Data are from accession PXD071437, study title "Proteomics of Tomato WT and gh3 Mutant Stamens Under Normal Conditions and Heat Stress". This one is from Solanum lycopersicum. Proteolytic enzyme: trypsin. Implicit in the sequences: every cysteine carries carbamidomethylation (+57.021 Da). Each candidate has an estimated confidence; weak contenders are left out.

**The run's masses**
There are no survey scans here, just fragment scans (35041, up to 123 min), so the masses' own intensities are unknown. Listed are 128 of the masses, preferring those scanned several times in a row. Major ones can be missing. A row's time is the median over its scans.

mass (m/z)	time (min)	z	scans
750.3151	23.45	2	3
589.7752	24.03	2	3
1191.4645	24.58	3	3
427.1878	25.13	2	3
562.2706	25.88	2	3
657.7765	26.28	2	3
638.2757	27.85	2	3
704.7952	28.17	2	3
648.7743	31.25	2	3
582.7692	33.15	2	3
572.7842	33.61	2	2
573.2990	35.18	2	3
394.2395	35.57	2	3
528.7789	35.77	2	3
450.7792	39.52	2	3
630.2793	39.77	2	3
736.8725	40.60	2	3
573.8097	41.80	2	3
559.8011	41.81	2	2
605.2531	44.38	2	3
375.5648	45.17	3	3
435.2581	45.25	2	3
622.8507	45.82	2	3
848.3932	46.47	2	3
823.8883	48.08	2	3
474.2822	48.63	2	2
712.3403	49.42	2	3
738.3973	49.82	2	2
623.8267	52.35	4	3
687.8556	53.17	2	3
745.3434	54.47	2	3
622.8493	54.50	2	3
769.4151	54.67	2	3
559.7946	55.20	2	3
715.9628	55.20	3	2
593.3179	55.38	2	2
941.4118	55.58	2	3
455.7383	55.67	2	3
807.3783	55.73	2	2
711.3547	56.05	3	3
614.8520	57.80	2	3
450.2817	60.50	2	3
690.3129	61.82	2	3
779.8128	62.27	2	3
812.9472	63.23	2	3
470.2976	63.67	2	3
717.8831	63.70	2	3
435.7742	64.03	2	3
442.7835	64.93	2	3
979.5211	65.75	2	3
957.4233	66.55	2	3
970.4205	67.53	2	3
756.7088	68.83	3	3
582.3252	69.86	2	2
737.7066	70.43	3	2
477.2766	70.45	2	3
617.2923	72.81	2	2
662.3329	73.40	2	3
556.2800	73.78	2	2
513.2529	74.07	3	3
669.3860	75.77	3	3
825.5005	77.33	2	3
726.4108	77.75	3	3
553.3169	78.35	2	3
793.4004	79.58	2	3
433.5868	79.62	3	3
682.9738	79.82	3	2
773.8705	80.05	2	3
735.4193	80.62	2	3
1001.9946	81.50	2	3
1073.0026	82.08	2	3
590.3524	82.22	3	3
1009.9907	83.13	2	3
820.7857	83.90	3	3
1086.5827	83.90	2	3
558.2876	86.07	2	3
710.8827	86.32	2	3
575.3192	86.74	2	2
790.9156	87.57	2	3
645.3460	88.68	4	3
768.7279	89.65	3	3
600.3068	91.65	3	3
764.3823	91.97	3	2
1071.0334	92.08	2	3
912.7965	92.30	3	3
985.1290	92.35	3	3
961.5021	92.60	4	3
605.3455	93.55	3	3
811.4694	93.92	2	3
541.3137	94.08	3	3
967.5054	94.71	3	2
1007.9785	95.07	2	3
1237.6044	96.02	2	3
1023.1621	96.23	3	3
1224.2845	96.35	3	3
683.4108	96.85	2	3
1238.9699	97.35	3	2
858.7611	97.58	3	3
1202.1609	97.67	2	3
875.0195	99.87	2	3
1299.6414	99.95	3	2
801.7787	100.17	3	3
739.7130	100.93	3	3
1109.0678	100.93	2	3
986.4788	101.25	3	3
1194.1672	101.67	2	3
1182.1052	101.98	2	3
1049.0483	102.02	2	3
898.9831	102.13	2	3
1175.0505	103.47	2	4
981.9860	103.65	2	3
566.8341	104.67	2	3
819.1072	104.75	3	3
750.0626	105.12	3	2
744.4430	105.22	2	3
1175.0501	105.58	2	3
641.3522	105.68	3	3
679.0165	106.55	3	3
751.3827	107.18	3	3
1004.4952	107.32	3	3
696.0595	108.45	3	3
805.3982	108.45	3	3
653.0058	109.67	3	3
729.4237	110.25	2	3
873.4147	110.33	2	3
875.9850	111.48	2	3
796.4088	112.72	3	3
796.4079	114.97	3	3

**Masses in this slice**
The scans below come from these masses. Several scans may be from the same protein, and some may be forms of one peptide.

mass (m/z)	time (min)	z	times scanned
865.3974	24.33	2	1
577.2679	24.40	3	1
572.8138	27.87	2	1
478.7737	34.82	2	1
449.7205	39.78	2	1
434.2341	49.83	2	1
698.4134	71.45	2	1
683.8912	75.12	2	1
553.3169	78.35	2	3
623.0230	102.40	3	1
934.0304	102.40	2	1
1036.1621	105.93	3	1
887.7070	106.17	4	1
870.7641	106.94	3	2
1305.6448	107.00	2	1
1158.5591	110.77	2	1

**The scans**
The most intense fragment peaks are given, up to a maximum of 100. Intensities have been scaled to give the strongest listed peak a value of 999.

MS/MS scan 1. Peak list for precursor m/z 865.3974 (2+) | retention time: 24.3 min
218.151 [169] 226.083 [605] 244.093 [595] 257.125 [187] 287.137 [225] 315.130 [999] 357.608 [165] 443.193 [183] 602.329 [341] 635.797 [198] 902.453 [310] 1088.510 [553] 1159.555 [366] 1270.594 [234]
Match: [+42.0106]-SNAQQAGEYHGQAQAK (almost certain, 99%)
Protein: Late embryogenesis abundant protein 1-like (LOC101247560, A0A3Q7I7V2)
Peak identities: 218.151 = y2, 602.329 = y6, 902.453 = y8, 1088.510 = y10, 1159.555 = y11, 244.093 = b2, 315.130 = b3, 443.193 = b4, 1270.594 = y12-NH3, 635.797 = y12-NH3^2, 226.083 = b2-H2O, 287.137 = a3, 257.125 = QQ internal

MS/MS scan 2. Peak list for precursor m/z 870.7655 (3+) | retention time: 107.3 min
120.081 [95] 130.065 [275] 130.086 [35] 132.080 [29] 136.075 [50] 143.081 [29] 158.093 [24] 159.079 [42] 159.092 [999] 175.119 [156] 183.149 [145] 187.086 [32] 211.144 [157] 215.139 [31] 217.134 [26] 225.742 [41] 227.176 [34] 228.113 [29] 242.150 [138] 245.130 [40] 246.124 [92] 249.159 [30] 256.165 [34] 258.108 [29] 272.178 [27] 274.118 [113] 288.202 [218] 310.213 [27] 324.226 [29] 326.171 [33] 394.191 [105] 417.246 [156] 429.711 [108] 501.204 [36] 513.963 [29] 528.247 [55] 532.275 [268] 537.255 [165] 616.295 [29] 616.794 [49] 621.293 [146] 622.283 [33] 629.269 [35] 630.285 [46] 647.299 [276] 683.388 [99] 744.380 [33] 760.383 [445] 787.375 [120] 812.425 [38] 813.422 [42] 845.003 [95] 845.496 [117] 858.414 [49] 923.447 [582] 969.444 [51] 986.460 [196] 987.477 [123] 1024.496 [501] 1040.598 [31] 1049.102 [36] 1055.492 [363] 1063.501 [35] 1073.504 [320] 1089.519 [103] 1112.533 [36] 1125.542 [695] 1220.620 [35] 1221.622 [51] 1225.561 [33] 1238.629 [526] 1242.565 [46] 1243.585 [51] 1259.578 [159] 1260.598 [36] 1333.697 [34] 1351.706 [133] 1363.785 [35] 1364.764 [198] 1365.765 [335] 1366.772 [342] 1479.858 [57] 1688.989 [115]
Match: FPISNNNAQSWLLTTYLDDELR (almost certain, 99%)
Protein: Plastid lipid associated protein CHRC (ChrC, Q0ZPA3)
Peak identities: 175.119 = y1, 288.202 = y2, 417.246 = y3, 532.275 = y4, 647.299 = y5, 760.383 = y6, 923.447 = y7, 1024.496 = y8, 1125.542 = y9, 1238.629 = y10, 1351.706 = y11, 245.130 = b2, 787.375 = b7, 858.414 = b8, 986.460 = b9, 1073.504 = b10, 1259.578 = b11, 158.093 = y1-NH3, 1220.620 = y10-H2O, 1333.697 = y11-H2O, 969.444 = b9-NH3, 1055.492 = b10-H2O, 1242.565 = b11-NH3, 217.134 = a2, 183.149 = PI-CO internal, 211.144 = PI internal, 215.139 = LT internal, 227.176 = LL internal, 246.124 = SW-CO internal, 274.118 = SW internal, 120.081 = imm(F), 136.075 = imm(Y), 159.092 = imm(W), 1221.622 = y10-H2O M+1

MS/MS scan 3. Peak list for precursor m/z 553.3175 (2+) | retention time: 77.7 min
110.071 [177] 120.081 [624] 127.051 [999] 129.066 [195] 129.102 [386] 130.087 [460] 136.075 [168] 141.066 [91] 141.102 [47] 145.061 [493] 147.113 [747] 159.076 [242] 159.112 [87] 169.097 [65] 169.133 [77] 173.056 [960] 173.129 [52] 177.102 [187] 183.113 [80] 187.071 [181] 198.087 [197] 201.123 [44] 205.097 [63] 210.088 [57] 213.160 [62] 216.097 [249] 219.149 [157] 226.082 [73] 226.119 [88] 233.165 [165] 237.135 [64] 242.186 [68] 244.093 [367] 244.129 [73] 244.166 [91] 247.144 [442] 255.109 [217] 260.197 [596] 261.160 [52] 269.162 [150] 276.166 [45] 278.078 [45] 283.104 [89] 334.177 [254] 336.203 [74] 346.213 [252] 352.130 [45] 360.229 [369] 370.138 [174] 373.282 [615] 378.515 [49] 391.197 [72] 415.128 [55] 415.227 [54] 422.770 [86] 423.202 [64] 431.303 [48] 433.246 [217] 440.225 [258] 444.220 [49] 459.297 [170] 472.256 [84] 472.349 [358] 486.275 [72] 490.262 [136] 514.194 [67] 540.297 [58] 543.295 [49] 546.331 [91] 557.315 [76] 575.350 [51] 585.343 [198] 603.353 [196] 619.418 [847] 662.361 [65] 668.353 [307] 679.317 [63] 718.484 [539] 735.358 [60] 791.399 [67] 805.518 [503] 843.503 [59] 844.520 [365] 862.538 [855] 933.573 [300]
Match: GDAGSVFVLIK (almost certain, 99%)
Protein: Plastid lipid associated protein CHRC (ChrC, Q0ZPA3)
Peak identities: 147.113 = y1, 260.197 = y2, 373.282 = y3, 472.349 = y4, 619.418 = y5, 718.484 = y6, 805.518 = y7, 862.538 = y8, 933.573 = y9, 173.056 = b2, 244.093 = b3, 129.102 = y1-H2O, 130.087 = y1-NH3, 242.186 = y2-H2O, 422.770 = y8-H2O^2, 226.082 = b3-H2O, 283.104 = b4-H2O, 370.138 = b5-H2O, 145.061 = a2, 216.097 = a3, 129.066 = AG internal, 159.076 = DA-CO internal, 187.071 = DA internal, 213.160 = VL internal, 219.149 = VF-CO internal, 226.119 = GSV-H2O internal, 244.129 = GSV internal, 247.144 = VF internal, 334.177 = SVF internal, 346.213 = VFV internal, 360.229 = FVL internal, 391.197 = GSVF internal, 433.246 = SVFV internal, 459.297 = VFVL internal, 120.081 = imm(F)

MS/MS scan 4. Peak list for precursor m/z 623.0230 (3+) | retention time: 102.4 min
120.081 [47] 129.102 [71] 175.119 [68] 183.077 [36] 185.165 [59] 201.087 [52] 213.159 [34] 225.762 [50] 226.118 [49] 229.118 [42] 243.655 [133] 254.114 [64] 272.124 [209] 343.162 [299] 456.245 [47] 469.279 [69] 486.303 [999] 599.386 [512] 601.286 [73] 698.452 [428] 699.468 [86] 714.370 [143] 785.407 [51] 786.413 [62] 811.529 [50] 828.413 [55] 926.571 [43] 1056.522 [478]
Match: [+42.0106]-ASAALKDELDIVIPTIR (almost certain, 99%)
Protein: UDP-arabinopyranose mutase (LOC101252141, A0A3Q7FL29)
Peak identities: 175.119 = y1, 486.303 = y4, 243.655 = y4^2, 599.386 = y5, 698.452 = y6, 926.571 = y8, 201.087 = b2, 272.124 = b3, 343.162 = b4, 456.245 = b5, 828.413 = b8, 1056.522 = b10, 469.279 = y4-NH3, 183.077 = b2-H2O, 254.114 = b3-H2O, 185.165 = IV-CO internal, 213.159 = IV internal, 229.118 = LD internal

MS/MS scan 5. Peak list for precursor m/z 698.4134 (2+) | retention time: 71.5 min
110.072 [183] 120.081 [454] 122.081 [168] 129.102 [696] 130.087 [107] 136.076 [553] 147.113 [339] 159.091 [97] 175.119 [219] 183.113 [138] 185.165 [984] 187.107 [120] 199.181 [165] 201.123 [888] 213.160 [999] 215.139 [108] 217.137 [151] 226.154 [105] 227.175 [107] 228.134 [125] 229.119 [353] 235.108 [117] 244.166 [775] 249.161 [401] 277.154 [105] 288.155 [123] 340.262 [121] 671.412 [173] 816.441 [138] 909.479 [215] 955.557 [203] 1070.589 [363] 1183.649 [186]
Match: VLLDNGLTVQVPK (almost certain, 99%)
Protein: Elongation factor P (LOC101264248, A0A3Q7EDR3)
Peak identities: 147.113 = y1, 244.166 = y2, 671.412 = y6, 955.557 = y9, 1070.589 = y10, 213.160 = b2, 129.102 = y1-H2O, 130.087 = y1-NH3, 226.154 = y2-H2O, 185.165 = a2, 183.113 = TV-H2O internal, 199.181 = LL-CO internal, 201.123 = TV internal, 215.139 = LT internal, 227.175 = LL internal, 228.134 = VQ internal, 229.119 = LD internal

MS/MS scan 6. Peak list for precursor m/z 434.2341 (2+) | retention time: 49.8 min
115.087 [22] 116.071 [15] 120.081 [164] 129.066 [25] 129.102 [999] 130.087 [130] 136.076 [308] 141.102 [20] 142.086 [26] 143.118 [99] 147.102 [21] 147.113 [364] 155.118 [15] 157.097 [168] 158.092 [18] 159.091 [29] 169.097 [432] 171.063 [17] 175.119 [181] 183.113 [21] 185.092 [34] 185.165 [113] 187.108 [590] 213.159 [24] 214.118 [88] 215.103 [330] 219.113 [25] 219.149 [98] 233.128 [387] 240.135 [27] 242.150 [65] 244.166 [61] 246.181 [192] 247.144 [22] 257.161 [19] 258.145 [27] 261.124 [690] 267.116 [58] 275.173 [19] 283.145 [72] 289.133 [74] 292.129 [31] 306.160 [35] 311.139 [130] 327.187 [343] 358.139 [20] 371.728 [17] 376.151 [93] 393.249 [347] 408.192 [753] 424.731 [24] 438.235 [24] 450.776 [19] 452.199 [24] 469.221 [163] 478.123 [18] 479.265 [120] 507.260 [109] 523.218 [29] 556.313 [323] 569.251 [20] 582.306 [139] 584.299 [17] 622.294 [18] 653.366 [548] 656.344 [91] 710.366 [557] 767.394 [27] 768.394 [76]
Match: VDPYFVK (almost certain, 99%)
Protein: UDP-arabinopyranose mutase (LOC101252141, A0A3Q7FL29)
Peak identities: 147.113 = y1, 246.181 = y2, 393.249 = y3, 556.313 = y4, 653.366 = y5, 327.187 = y5^2, 768.394 = y6, 215.103 = b2, 622.294 = b5, 129.102 = y1-H2O, 130.087 = y1-NH3, 187.108 = a2, 376.151 = DPY internal, 408.192 = PYF internal, 507.260 = PYFV internal, 523.218 = DPYF internal, 120.081 = imm(F), 136.076 = imm(Y)

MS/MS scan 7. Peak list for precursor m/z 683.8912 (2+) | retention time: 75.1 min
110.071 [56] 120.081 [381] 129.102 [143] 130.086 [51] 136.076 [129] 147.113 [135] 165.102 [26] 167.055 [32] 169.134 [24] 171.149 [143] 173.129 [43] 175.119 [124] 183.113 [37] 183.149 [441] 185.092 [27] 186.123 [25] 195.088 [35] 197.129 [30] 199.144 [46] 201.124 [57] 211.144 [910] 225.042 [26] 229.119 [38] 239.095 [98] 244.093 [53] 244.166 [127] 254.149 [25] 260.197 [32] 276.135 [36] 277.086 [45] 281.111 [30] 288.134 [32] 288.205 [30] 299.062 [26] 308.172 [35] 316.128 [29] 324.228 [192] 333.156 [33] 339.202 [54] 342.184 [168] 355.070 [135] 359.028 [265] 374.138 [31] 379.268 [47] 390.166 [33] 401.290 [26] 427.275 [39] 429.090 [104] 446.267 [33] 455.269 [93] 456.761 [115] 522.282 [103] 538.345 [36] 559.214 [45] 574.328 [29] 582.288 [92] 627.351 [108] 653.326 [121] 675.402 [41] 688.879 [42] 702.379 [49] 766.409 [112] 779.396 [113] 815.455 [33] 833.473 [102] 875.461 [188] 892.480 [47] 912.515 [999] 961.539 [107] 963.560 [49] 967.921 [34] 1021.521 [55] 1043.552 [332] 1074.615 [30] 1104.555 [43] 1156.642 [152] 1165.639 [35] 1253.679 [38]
Match: IPLMPLQNEAIK (almost certain, 99%)
Protein: UDP-arabinopyranose mutase (LOC101252141, A0A3Q7FL29)
Peak identities: 147.113 = y1, 260.197 = y2, 702.379 = y6, 815.455 = y7, 912.515 = y8, 456.761 = y8^2, 1043.552 = y9, 522.282 = y9^2, 1156.642 = y10, 627.351 = y11^2, 211.144 = b2, 324.228 = b3, 455.269 = b4, 129.102 = y1-H2O, 130.086 = y1-NH3, 183.149 = a2, 427.275 = a4, 244.093 = NE internal, 339.202 = PLQ internal, 342.184 = PLM internal, 582.288 = PLQNE internal, 653.326 = PLQNEA internal

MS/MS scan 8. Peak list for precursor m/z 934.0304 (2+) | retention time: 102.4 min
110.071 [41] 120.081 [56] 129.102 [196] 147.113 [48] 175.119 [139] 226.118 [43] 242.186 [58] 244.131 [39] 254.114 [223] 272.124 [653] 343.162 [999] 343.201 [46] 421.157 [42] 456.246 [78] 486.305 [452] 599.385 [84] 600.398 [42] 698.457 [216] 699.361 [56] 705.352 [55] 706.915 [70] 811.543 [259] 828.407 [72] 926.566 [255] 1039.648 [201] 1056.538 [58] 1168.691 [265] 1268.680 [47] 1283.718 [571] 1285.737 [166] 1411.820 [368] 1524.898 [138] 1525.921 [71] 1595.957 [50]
Same neutral mass as scan 4, at another charge and at about the same time. The peaks in common include scan 4's b5, b8, b10, y1, y4, y5, y6 and y8.
Match: [+42.0106]-ASAALKDELDIVIPTIR (almost certain, 99%)
Protein: UDP-arabinopyranose mutase (LOC101252141, A0A3Q7FL29)
Peak identities: 175.119 = y1, 486.305 = y4, 599.385 = y5, 698.457 = y6, 811.543 = y7, 926.566 = y8, 1039.648 = y9, 1168.691 = y10, 1283.718 = y11, 1411.820 = y12, 1524.898 = y13, 1595.957 = y14, 272.124 = b3, 343.162 = b4, 456.246 = b5, 699.361 = b7, 828.407 = b8, 1056.538 = b10, 1268.680 = b12, 254.114 = b3-H2O, 244.131 = a3, 242.186 = LK internal, 343.201 = SAAL internal

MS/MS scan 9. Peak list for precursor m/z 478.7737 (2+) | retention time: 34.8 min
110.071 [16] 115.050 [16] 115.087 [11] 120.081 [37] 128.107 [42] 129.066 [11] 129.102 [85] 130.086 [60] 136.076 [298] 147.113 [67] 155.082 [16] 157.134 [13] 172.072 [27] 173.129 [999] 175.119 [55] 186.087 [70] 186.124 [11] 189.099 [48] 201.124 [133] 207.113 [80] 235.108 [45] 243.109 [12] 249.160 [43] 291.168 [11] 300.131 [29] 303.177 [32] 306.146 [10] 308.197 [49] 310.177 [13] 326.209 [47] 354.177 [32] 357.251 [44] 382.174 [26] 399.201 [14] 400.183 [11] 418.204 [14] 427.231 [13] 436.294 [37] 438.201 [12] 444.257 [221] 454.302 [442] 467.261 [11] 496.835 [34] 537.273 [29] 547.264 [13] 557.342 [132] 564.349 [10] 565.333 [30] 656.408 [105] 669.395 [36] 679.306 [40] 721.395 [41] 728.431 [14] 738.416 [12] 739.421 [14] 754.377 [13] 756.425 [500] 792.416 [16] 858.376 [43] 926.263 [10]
Match: SISSQPPIK (almost certain, 99%)
Protein: Plastid lipid associated protein CHRC (ChrC, Q0ZPA3)
Peak identities: 147.113 = y1, 357.251 = y3, 454.302 = y4, 669.395 = y6, 756.425 = y7, 201.124 = b2, 129.102 = y1-H2O, 130.086 = y1-NH3, 436.294 = y4-H2O, 565.333 = y5-NH3, 738.416 = y7-H2O, 173.129 = a2, 308.197 = PPI internal, 400.183 = SSQP internal

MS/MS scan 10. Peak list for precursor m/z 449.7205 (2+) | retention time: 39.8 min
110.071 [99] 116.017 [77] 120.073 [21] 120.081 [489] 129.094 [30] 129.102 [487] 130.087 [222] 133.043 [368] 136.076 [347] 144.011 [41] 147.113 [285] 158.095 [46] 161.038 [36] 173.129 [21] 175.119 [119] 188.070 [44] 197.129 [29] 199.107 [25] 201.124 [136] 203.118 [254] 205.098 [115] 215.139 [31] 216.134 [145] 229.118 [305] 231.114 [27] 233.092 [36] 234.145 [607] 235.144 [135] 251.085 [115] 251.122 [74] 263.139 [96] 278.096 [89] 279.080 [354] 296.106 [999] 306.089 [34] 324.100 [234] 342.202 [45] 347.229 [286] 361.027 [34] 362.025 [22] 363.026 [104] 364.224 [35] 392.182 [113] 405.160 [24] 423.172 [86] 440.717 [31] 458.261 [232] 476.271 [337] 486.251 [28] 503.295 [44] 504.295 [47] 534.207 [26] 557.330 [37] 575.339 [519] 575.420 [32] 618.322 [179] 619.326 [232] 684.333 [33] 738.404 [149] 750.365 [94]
Match: CYVELSK (almost certain, 99%)
Protein: UDP-arabinopyranose mutase (LOC101252141, A0A3Q7FL29)
Peak identities: 147.113 = y1, 234.145 = y2, 347.229 = y3, 476.271 = y4, 575.339 = y5, 738.404 = y6, 324.100 = b2, 423.172 = b3, 129.102 = y1-H2O, 130.087 = y1-NH3, 216.134 = y2-H2O, 458.261 = y4-H2O, 557.330 = y5-H2O, 306.089 = b2-H2O, 405.160 = b3-H2O, 534.207 = b4-H2O, 133.043 = a1, 296.106 = a2, 440.717 = parent-H2O^2, 173.129 = LS-CO internal, 201.124 = LS internal, 229.118 = VE internal, 235.144 = YV-CO internal, 263.139 = YV internal, 342.202 = VEL internal, 392.182 = YVE internal, 136.076 = imm(Y)

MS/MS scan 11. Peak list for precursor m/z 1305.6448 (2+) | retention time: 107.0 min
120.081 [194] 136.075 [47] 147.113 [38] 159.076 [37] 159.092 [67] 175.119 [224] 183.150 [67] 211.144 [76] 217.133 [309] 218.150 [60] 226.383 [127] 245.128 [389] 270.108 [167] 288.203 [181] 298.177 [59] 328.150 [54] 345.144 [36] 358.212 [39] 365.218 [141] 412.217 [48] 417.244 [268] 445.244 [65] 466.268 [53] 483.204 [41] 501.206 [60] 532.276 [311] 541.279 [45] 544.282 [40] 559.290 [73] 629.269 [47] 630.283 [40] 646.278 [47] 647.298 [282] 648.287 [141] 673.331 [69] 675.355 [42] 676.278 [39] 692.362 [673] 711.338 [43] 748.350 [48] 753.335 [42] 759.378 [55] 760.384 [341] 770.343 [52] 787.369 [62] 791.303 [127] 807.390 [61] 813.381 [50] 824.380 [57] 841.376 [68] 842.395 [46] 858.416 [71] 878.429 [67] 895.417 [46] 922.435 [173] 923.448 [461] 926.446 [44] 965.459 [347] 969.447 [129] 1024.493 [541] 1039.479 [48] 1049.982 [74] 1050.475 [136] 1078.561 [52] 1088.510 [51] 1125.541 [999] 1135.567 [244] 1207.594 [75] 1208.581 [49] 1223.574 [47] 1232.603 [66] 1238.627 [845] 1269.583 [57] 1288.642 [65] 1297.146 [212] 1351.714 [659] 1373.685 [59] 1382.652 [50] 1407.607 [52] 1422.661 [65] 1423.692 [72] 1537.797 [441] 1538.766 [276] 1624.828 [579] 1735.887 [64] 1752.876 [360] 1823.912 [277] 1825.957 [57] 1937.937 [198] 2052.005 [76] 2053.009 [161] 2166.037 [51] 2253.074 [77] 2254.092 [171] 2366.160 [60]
Same neutral mass as scan 2, at another charge and at about the same time. The peaks in common include that scan's y4, y5, y6, y7, y8, y9, y10 and y11.
Match: FPISNNNAQSWLLTTYLDDELR (almost certain, 99%)
Protein: Plastid lipid associated protein CHRC (ChrC, Q0ZPA3)
Peak identities: 175.119 = y1, 288.203 = y2, 417.244 = y3, 532.276 = y4, 647.298 = y5, 760.384 = y6, 923.448 = y7, 1024.493 = y8, 1125.541 = y9, 1238.627 = y10, 1351.714 = y11, 1537.797 = y12, 1624.828 = y13, 1752.876 = y14, 1823.912 = y15, 1937.937 = y16, 2052.005 = y17, 2166.037 = y18, 2253.074 = y19, 2366.160 = y20, 245.128 = b2, 358.212 = b3, 445.244 = b4, 559.290 = b5, 673.331 = b6, 787.369 = b7, 858.416 = b8, 541.279 = b5-H2O, 770.343 = b7-NH3, 841.376 = b8-NH3, 969.447 = b9-NH3, 217.133 = a2, 759.378 = a7, 1297.146 = parent-NH3^2, 183.150 = PI-CO internal, 211.144 = PI internal, 298.177 = PIS internal, 412.217 = PISN internal, 120.081 = imm(F), 136.075 = imm(Y), 159.092 = imm(W), 2053.009 = y17 M+1, 2254.092 = y19 M+1

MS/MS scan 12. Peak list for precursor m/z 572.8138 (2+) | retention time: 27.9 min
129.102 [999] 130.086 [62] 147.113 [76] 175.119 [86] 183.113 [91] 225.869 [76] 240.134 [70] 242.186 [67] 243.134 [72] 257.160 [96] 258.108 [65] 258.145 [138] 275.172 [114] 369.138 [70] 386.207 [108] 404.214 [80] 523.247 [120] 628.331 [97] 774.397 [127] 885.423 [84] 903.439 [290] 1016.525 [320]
Match: KLEEQLEQK (almost certain, 99%)
Protein: Remorin 2 (rem-2, Q9XEX9)
Peak identities: 147.113 = y1, 275.172 = y2, 404.214 = y3, 774.397 = y6, 903.439 = y7, 1016.525 = y8, 242.186 = b2, 628.331 = b5, 129.102 = y1-H2O, 130.086 = y1-NH3, 257.160 = y2-H2O, 258.145 = y2-NH3, 386.207 = y3-H2O, 885.423 = y7-H2O, 243.134 = LE internal, 258.108 = EQ internal

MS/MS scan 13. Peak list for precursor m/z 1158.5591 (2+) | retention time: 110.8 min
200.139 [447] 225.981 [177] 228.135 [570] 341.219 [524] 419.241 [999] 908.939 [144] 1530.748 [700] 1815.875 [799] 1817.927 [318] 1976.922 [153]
Match: NLLCPSTPNFFNTLYDPFR (highly likely, 90%)
Protein: UDP-arabinopyranose mutase (LOC101252141, A0A3Q7FL29)
Peak identities: 419.241 = y3, 1530.748 = y12, 1815.875 = y15, 228.135 = b2, 341.219 = b3, 1976.922 = b17-H2O, 200.139 = a2

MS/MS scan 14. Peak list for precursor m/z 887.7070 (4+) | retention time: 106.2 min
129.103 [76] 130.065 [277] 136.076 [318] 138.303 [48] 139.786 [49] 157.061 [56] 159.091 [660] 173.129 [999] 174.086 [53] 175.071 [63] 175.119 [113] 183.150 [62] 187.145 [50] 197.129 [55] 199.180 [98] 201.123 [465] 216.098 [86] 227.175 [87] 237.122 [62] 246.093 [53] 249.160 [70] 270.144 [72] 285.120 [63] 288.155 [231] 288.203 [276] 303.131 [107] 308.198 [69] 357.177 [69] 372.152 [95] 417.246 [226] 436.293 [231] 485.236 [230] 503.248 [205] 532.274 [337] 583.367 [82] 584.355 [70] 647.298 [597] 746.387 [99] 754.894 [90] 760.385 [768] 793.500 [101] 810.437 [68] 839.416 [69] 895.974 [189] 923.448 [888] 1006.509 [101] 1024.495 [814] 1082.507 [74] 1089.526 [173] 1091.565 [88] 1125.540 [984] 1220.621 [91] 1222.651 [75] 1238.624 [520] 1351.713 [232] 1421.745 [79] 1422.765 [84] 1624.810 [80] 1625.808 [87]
Compared with scan 11, the neutral mass is about 937.52 Da heavier. The peaks in common include that scan's y5, y6, y7, y8, y9, y10, y11 and y13.
Match: SISSQPPIKFPISNNNAQSWLLTTYLDDELR (almost certain, 99%)
Protein: Plastid lipid associated protein CHRC (ChrC, Q0ZPA3)
Peak identities: 175.119 = y1, 288.203 = y2, 417.246 = y3, 532.274 = y4, 647.298 = y5, 760.385 = y6, 923.448 = y7, 1024.495 = y8, 1125.540 = y9, 1238.624 = y10, 1351.713 = y11, 1624.810 = y13, 201.123 = b2, 288.155 = b3, 503.248 = b5, 810.437 = b8, 1220.621 = y10-H2O, 270.144 = b3-H2O, 357.177 = b4-H2O, 485.236 = b5-H2O, 173.129 = a2, 157.061 = SS-H2O internal, 175.071 = SS internal, 199.180 = LL-CO internal, 216.098 = SQ internal, 227.175 = LL internal, 285.120 = SSQ-H2O internal, 303.131 = SSQ internal, 308.198 = PPI internal, 436.293 = PPIK internal, 136.076 = imm(Y), 159.091 = imm(W), 1625.808 = y13 M+1

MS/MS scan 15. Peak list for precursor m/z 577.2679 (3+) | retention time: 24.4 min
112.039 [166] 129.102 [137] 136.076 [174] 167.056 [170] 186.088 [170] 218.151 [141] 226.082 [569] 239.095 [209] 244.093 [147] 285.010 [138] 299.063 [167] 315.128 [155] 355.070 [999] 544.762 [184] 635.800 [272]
Same neutral mass as scan 1, at another charge and at about the same time. Recurring here: scan 1's b2, b3 and y2.
Match: [+42.0106]-SNAQQAGEYHGQAQAK (highly likely, 90%)
Protein: Late embryogenesis abundant protein 1-like (LOC101247560, A0A3Q7I7V2)
Peak identities: 218.151 = y2, 544.762 = y10^2, 244.093 = b2, 315.128 = b3, 129.102 = y1-H2O, 635.800 = y12-NH3^2, 226.082 = b2-H2O, 186.088 = NA internal, 136.076 = imm(Y)

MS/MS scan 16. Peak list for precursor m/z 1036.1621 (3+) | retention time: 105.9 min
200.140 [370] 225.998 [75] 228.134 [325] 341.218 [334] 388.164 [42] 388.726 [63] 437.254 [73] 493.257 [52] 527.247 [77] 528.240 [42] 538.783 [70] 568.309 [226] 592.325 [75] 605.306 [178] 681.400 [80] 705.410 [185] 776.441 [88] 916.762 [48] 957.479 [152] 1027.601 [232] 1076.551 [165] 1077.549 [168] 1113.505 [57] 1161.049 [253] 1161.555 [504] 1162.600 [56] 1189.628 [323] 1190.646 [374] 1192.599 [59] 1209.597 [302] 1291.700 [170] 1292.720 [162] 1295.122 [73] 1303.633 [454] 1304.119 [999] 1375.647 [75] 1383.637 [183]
Against scan 13, this peptide measures about 790.36 Da heavier. Shared peaks include that scan's b2 and b3. Shifted by that mass: scan 13's y3 to 1209.597 (y10 here).
Match: NLLCPSTPNFFNTLYDPFREGADYVR (about even, 60%)
Protein: UDP-arabinopyranose mutase (LOC101252141, A0A3Q7FL29), if the peptide is right
Peak identities: 437.254 = y3, 1209.597 = y10, 605.306 = y10^2, 1161.049 = y19^2, 1303.633 = y22^2, 1383.637 = y23^2, 228.134 = b2, 341.218 = b3, 1295.122 = y22-NH3^2, 200.140 = a2, 1161.555 = y19^2 M+1
Further peaks fit a co-eluting peptide: HGAQVVLAANDLPSINDVTYPELVEIISK/3 at m/z 1035.89, with 592.325 = b6, 705.410 = b7, 776.441 = b8, 1027.601 = y9, 1076.551 = b11, 1189.628 = b12

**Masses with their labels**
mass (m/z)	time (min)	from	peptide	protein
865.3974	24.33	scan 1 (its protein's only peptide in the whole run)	[+42.0106]-SNAQQAGEYHGQAQAK	Late embryogenesis abundant protein 1-like (A0A3Q7I7V2) (rests on one peptide)
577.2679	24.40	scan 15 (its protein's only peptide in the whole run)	[+42.0106]-SNAQQAGEYHGQAQAK	Late embryogenesis abundant protein 1-like (A0A3Q7I7V2) (rests on one peptide)
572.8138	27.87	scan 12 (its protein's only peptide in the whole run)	KLEEQLEQK	rem-2 (rests on one peptide)
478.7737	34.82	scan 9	SISSQPPIK	ChrC
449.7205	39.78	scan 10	CYVELSK	UDP-arabinopyranose mutase (A0A3Q7FL29)
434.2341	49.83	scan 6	VDPYFVK	UDP-arabinopyranose mutase (A0A3Q7FL29)
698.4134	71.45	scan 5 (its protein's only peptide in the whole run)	VLLDNGLTVQVPK	Elongation factor P (A0A3Q7EDR3) (rests on one peptide)
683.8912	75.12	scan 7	IPLMPLQNEAIK	UDP-arabinopyranose mutase (A0A3Q7FL29)
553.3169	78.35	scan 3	GDAGSVFVLIK	ChrC
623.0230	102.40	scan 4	[+42.0106]-ASAALKDELDIVIPTIR	UDP-arabinopyranose mutase (A0A3Q7FL29)
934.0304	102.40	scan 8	[+42.0106]-ASAALKDELDIVIPTIR	UDP-arabinopyranose mutase (A0A3Q7FL29)
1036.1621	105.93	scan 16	NLLCPSTPNFFNTLYDPFREGADYVR (uncertain)	UDP-arabinopyranose mutase (A0A3Q7FL29), if the peptide is right
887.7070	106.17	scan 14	SISSQPPIKFPISNNNAQSWLLTTYLDDELR	ChrC
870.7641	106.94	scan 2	FPISNNNAQSWLLTTYLDDELR	ChrC
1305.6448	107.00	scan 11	FPISNNNAQSWLLTTYLDDELR	ChrC
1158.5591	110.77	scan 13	NLLCPSTPNFFNTLYDPFR	UDP-arabinopyranose mutase (A0A3Q7FL29)

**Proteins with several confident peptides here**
- Scans 2, 3, 9, 11 and 14: 4 peptides of Plastid lipid associated protein CHRC (ChrC, Q0ZPA3). These scans cover residues 274-304 and 308-318 of its 326 residues.
- Scans 4, 6, 7, 8, 10 and 13: 5 peptides of UDP-arabinopyranose mutase (LOC101252141, A0A3Q7FL29). These scans cover residues 2-18, 121-139, 303-309, 318-324 and 345-356 of its 359 residues. Scan 16 may belong here too.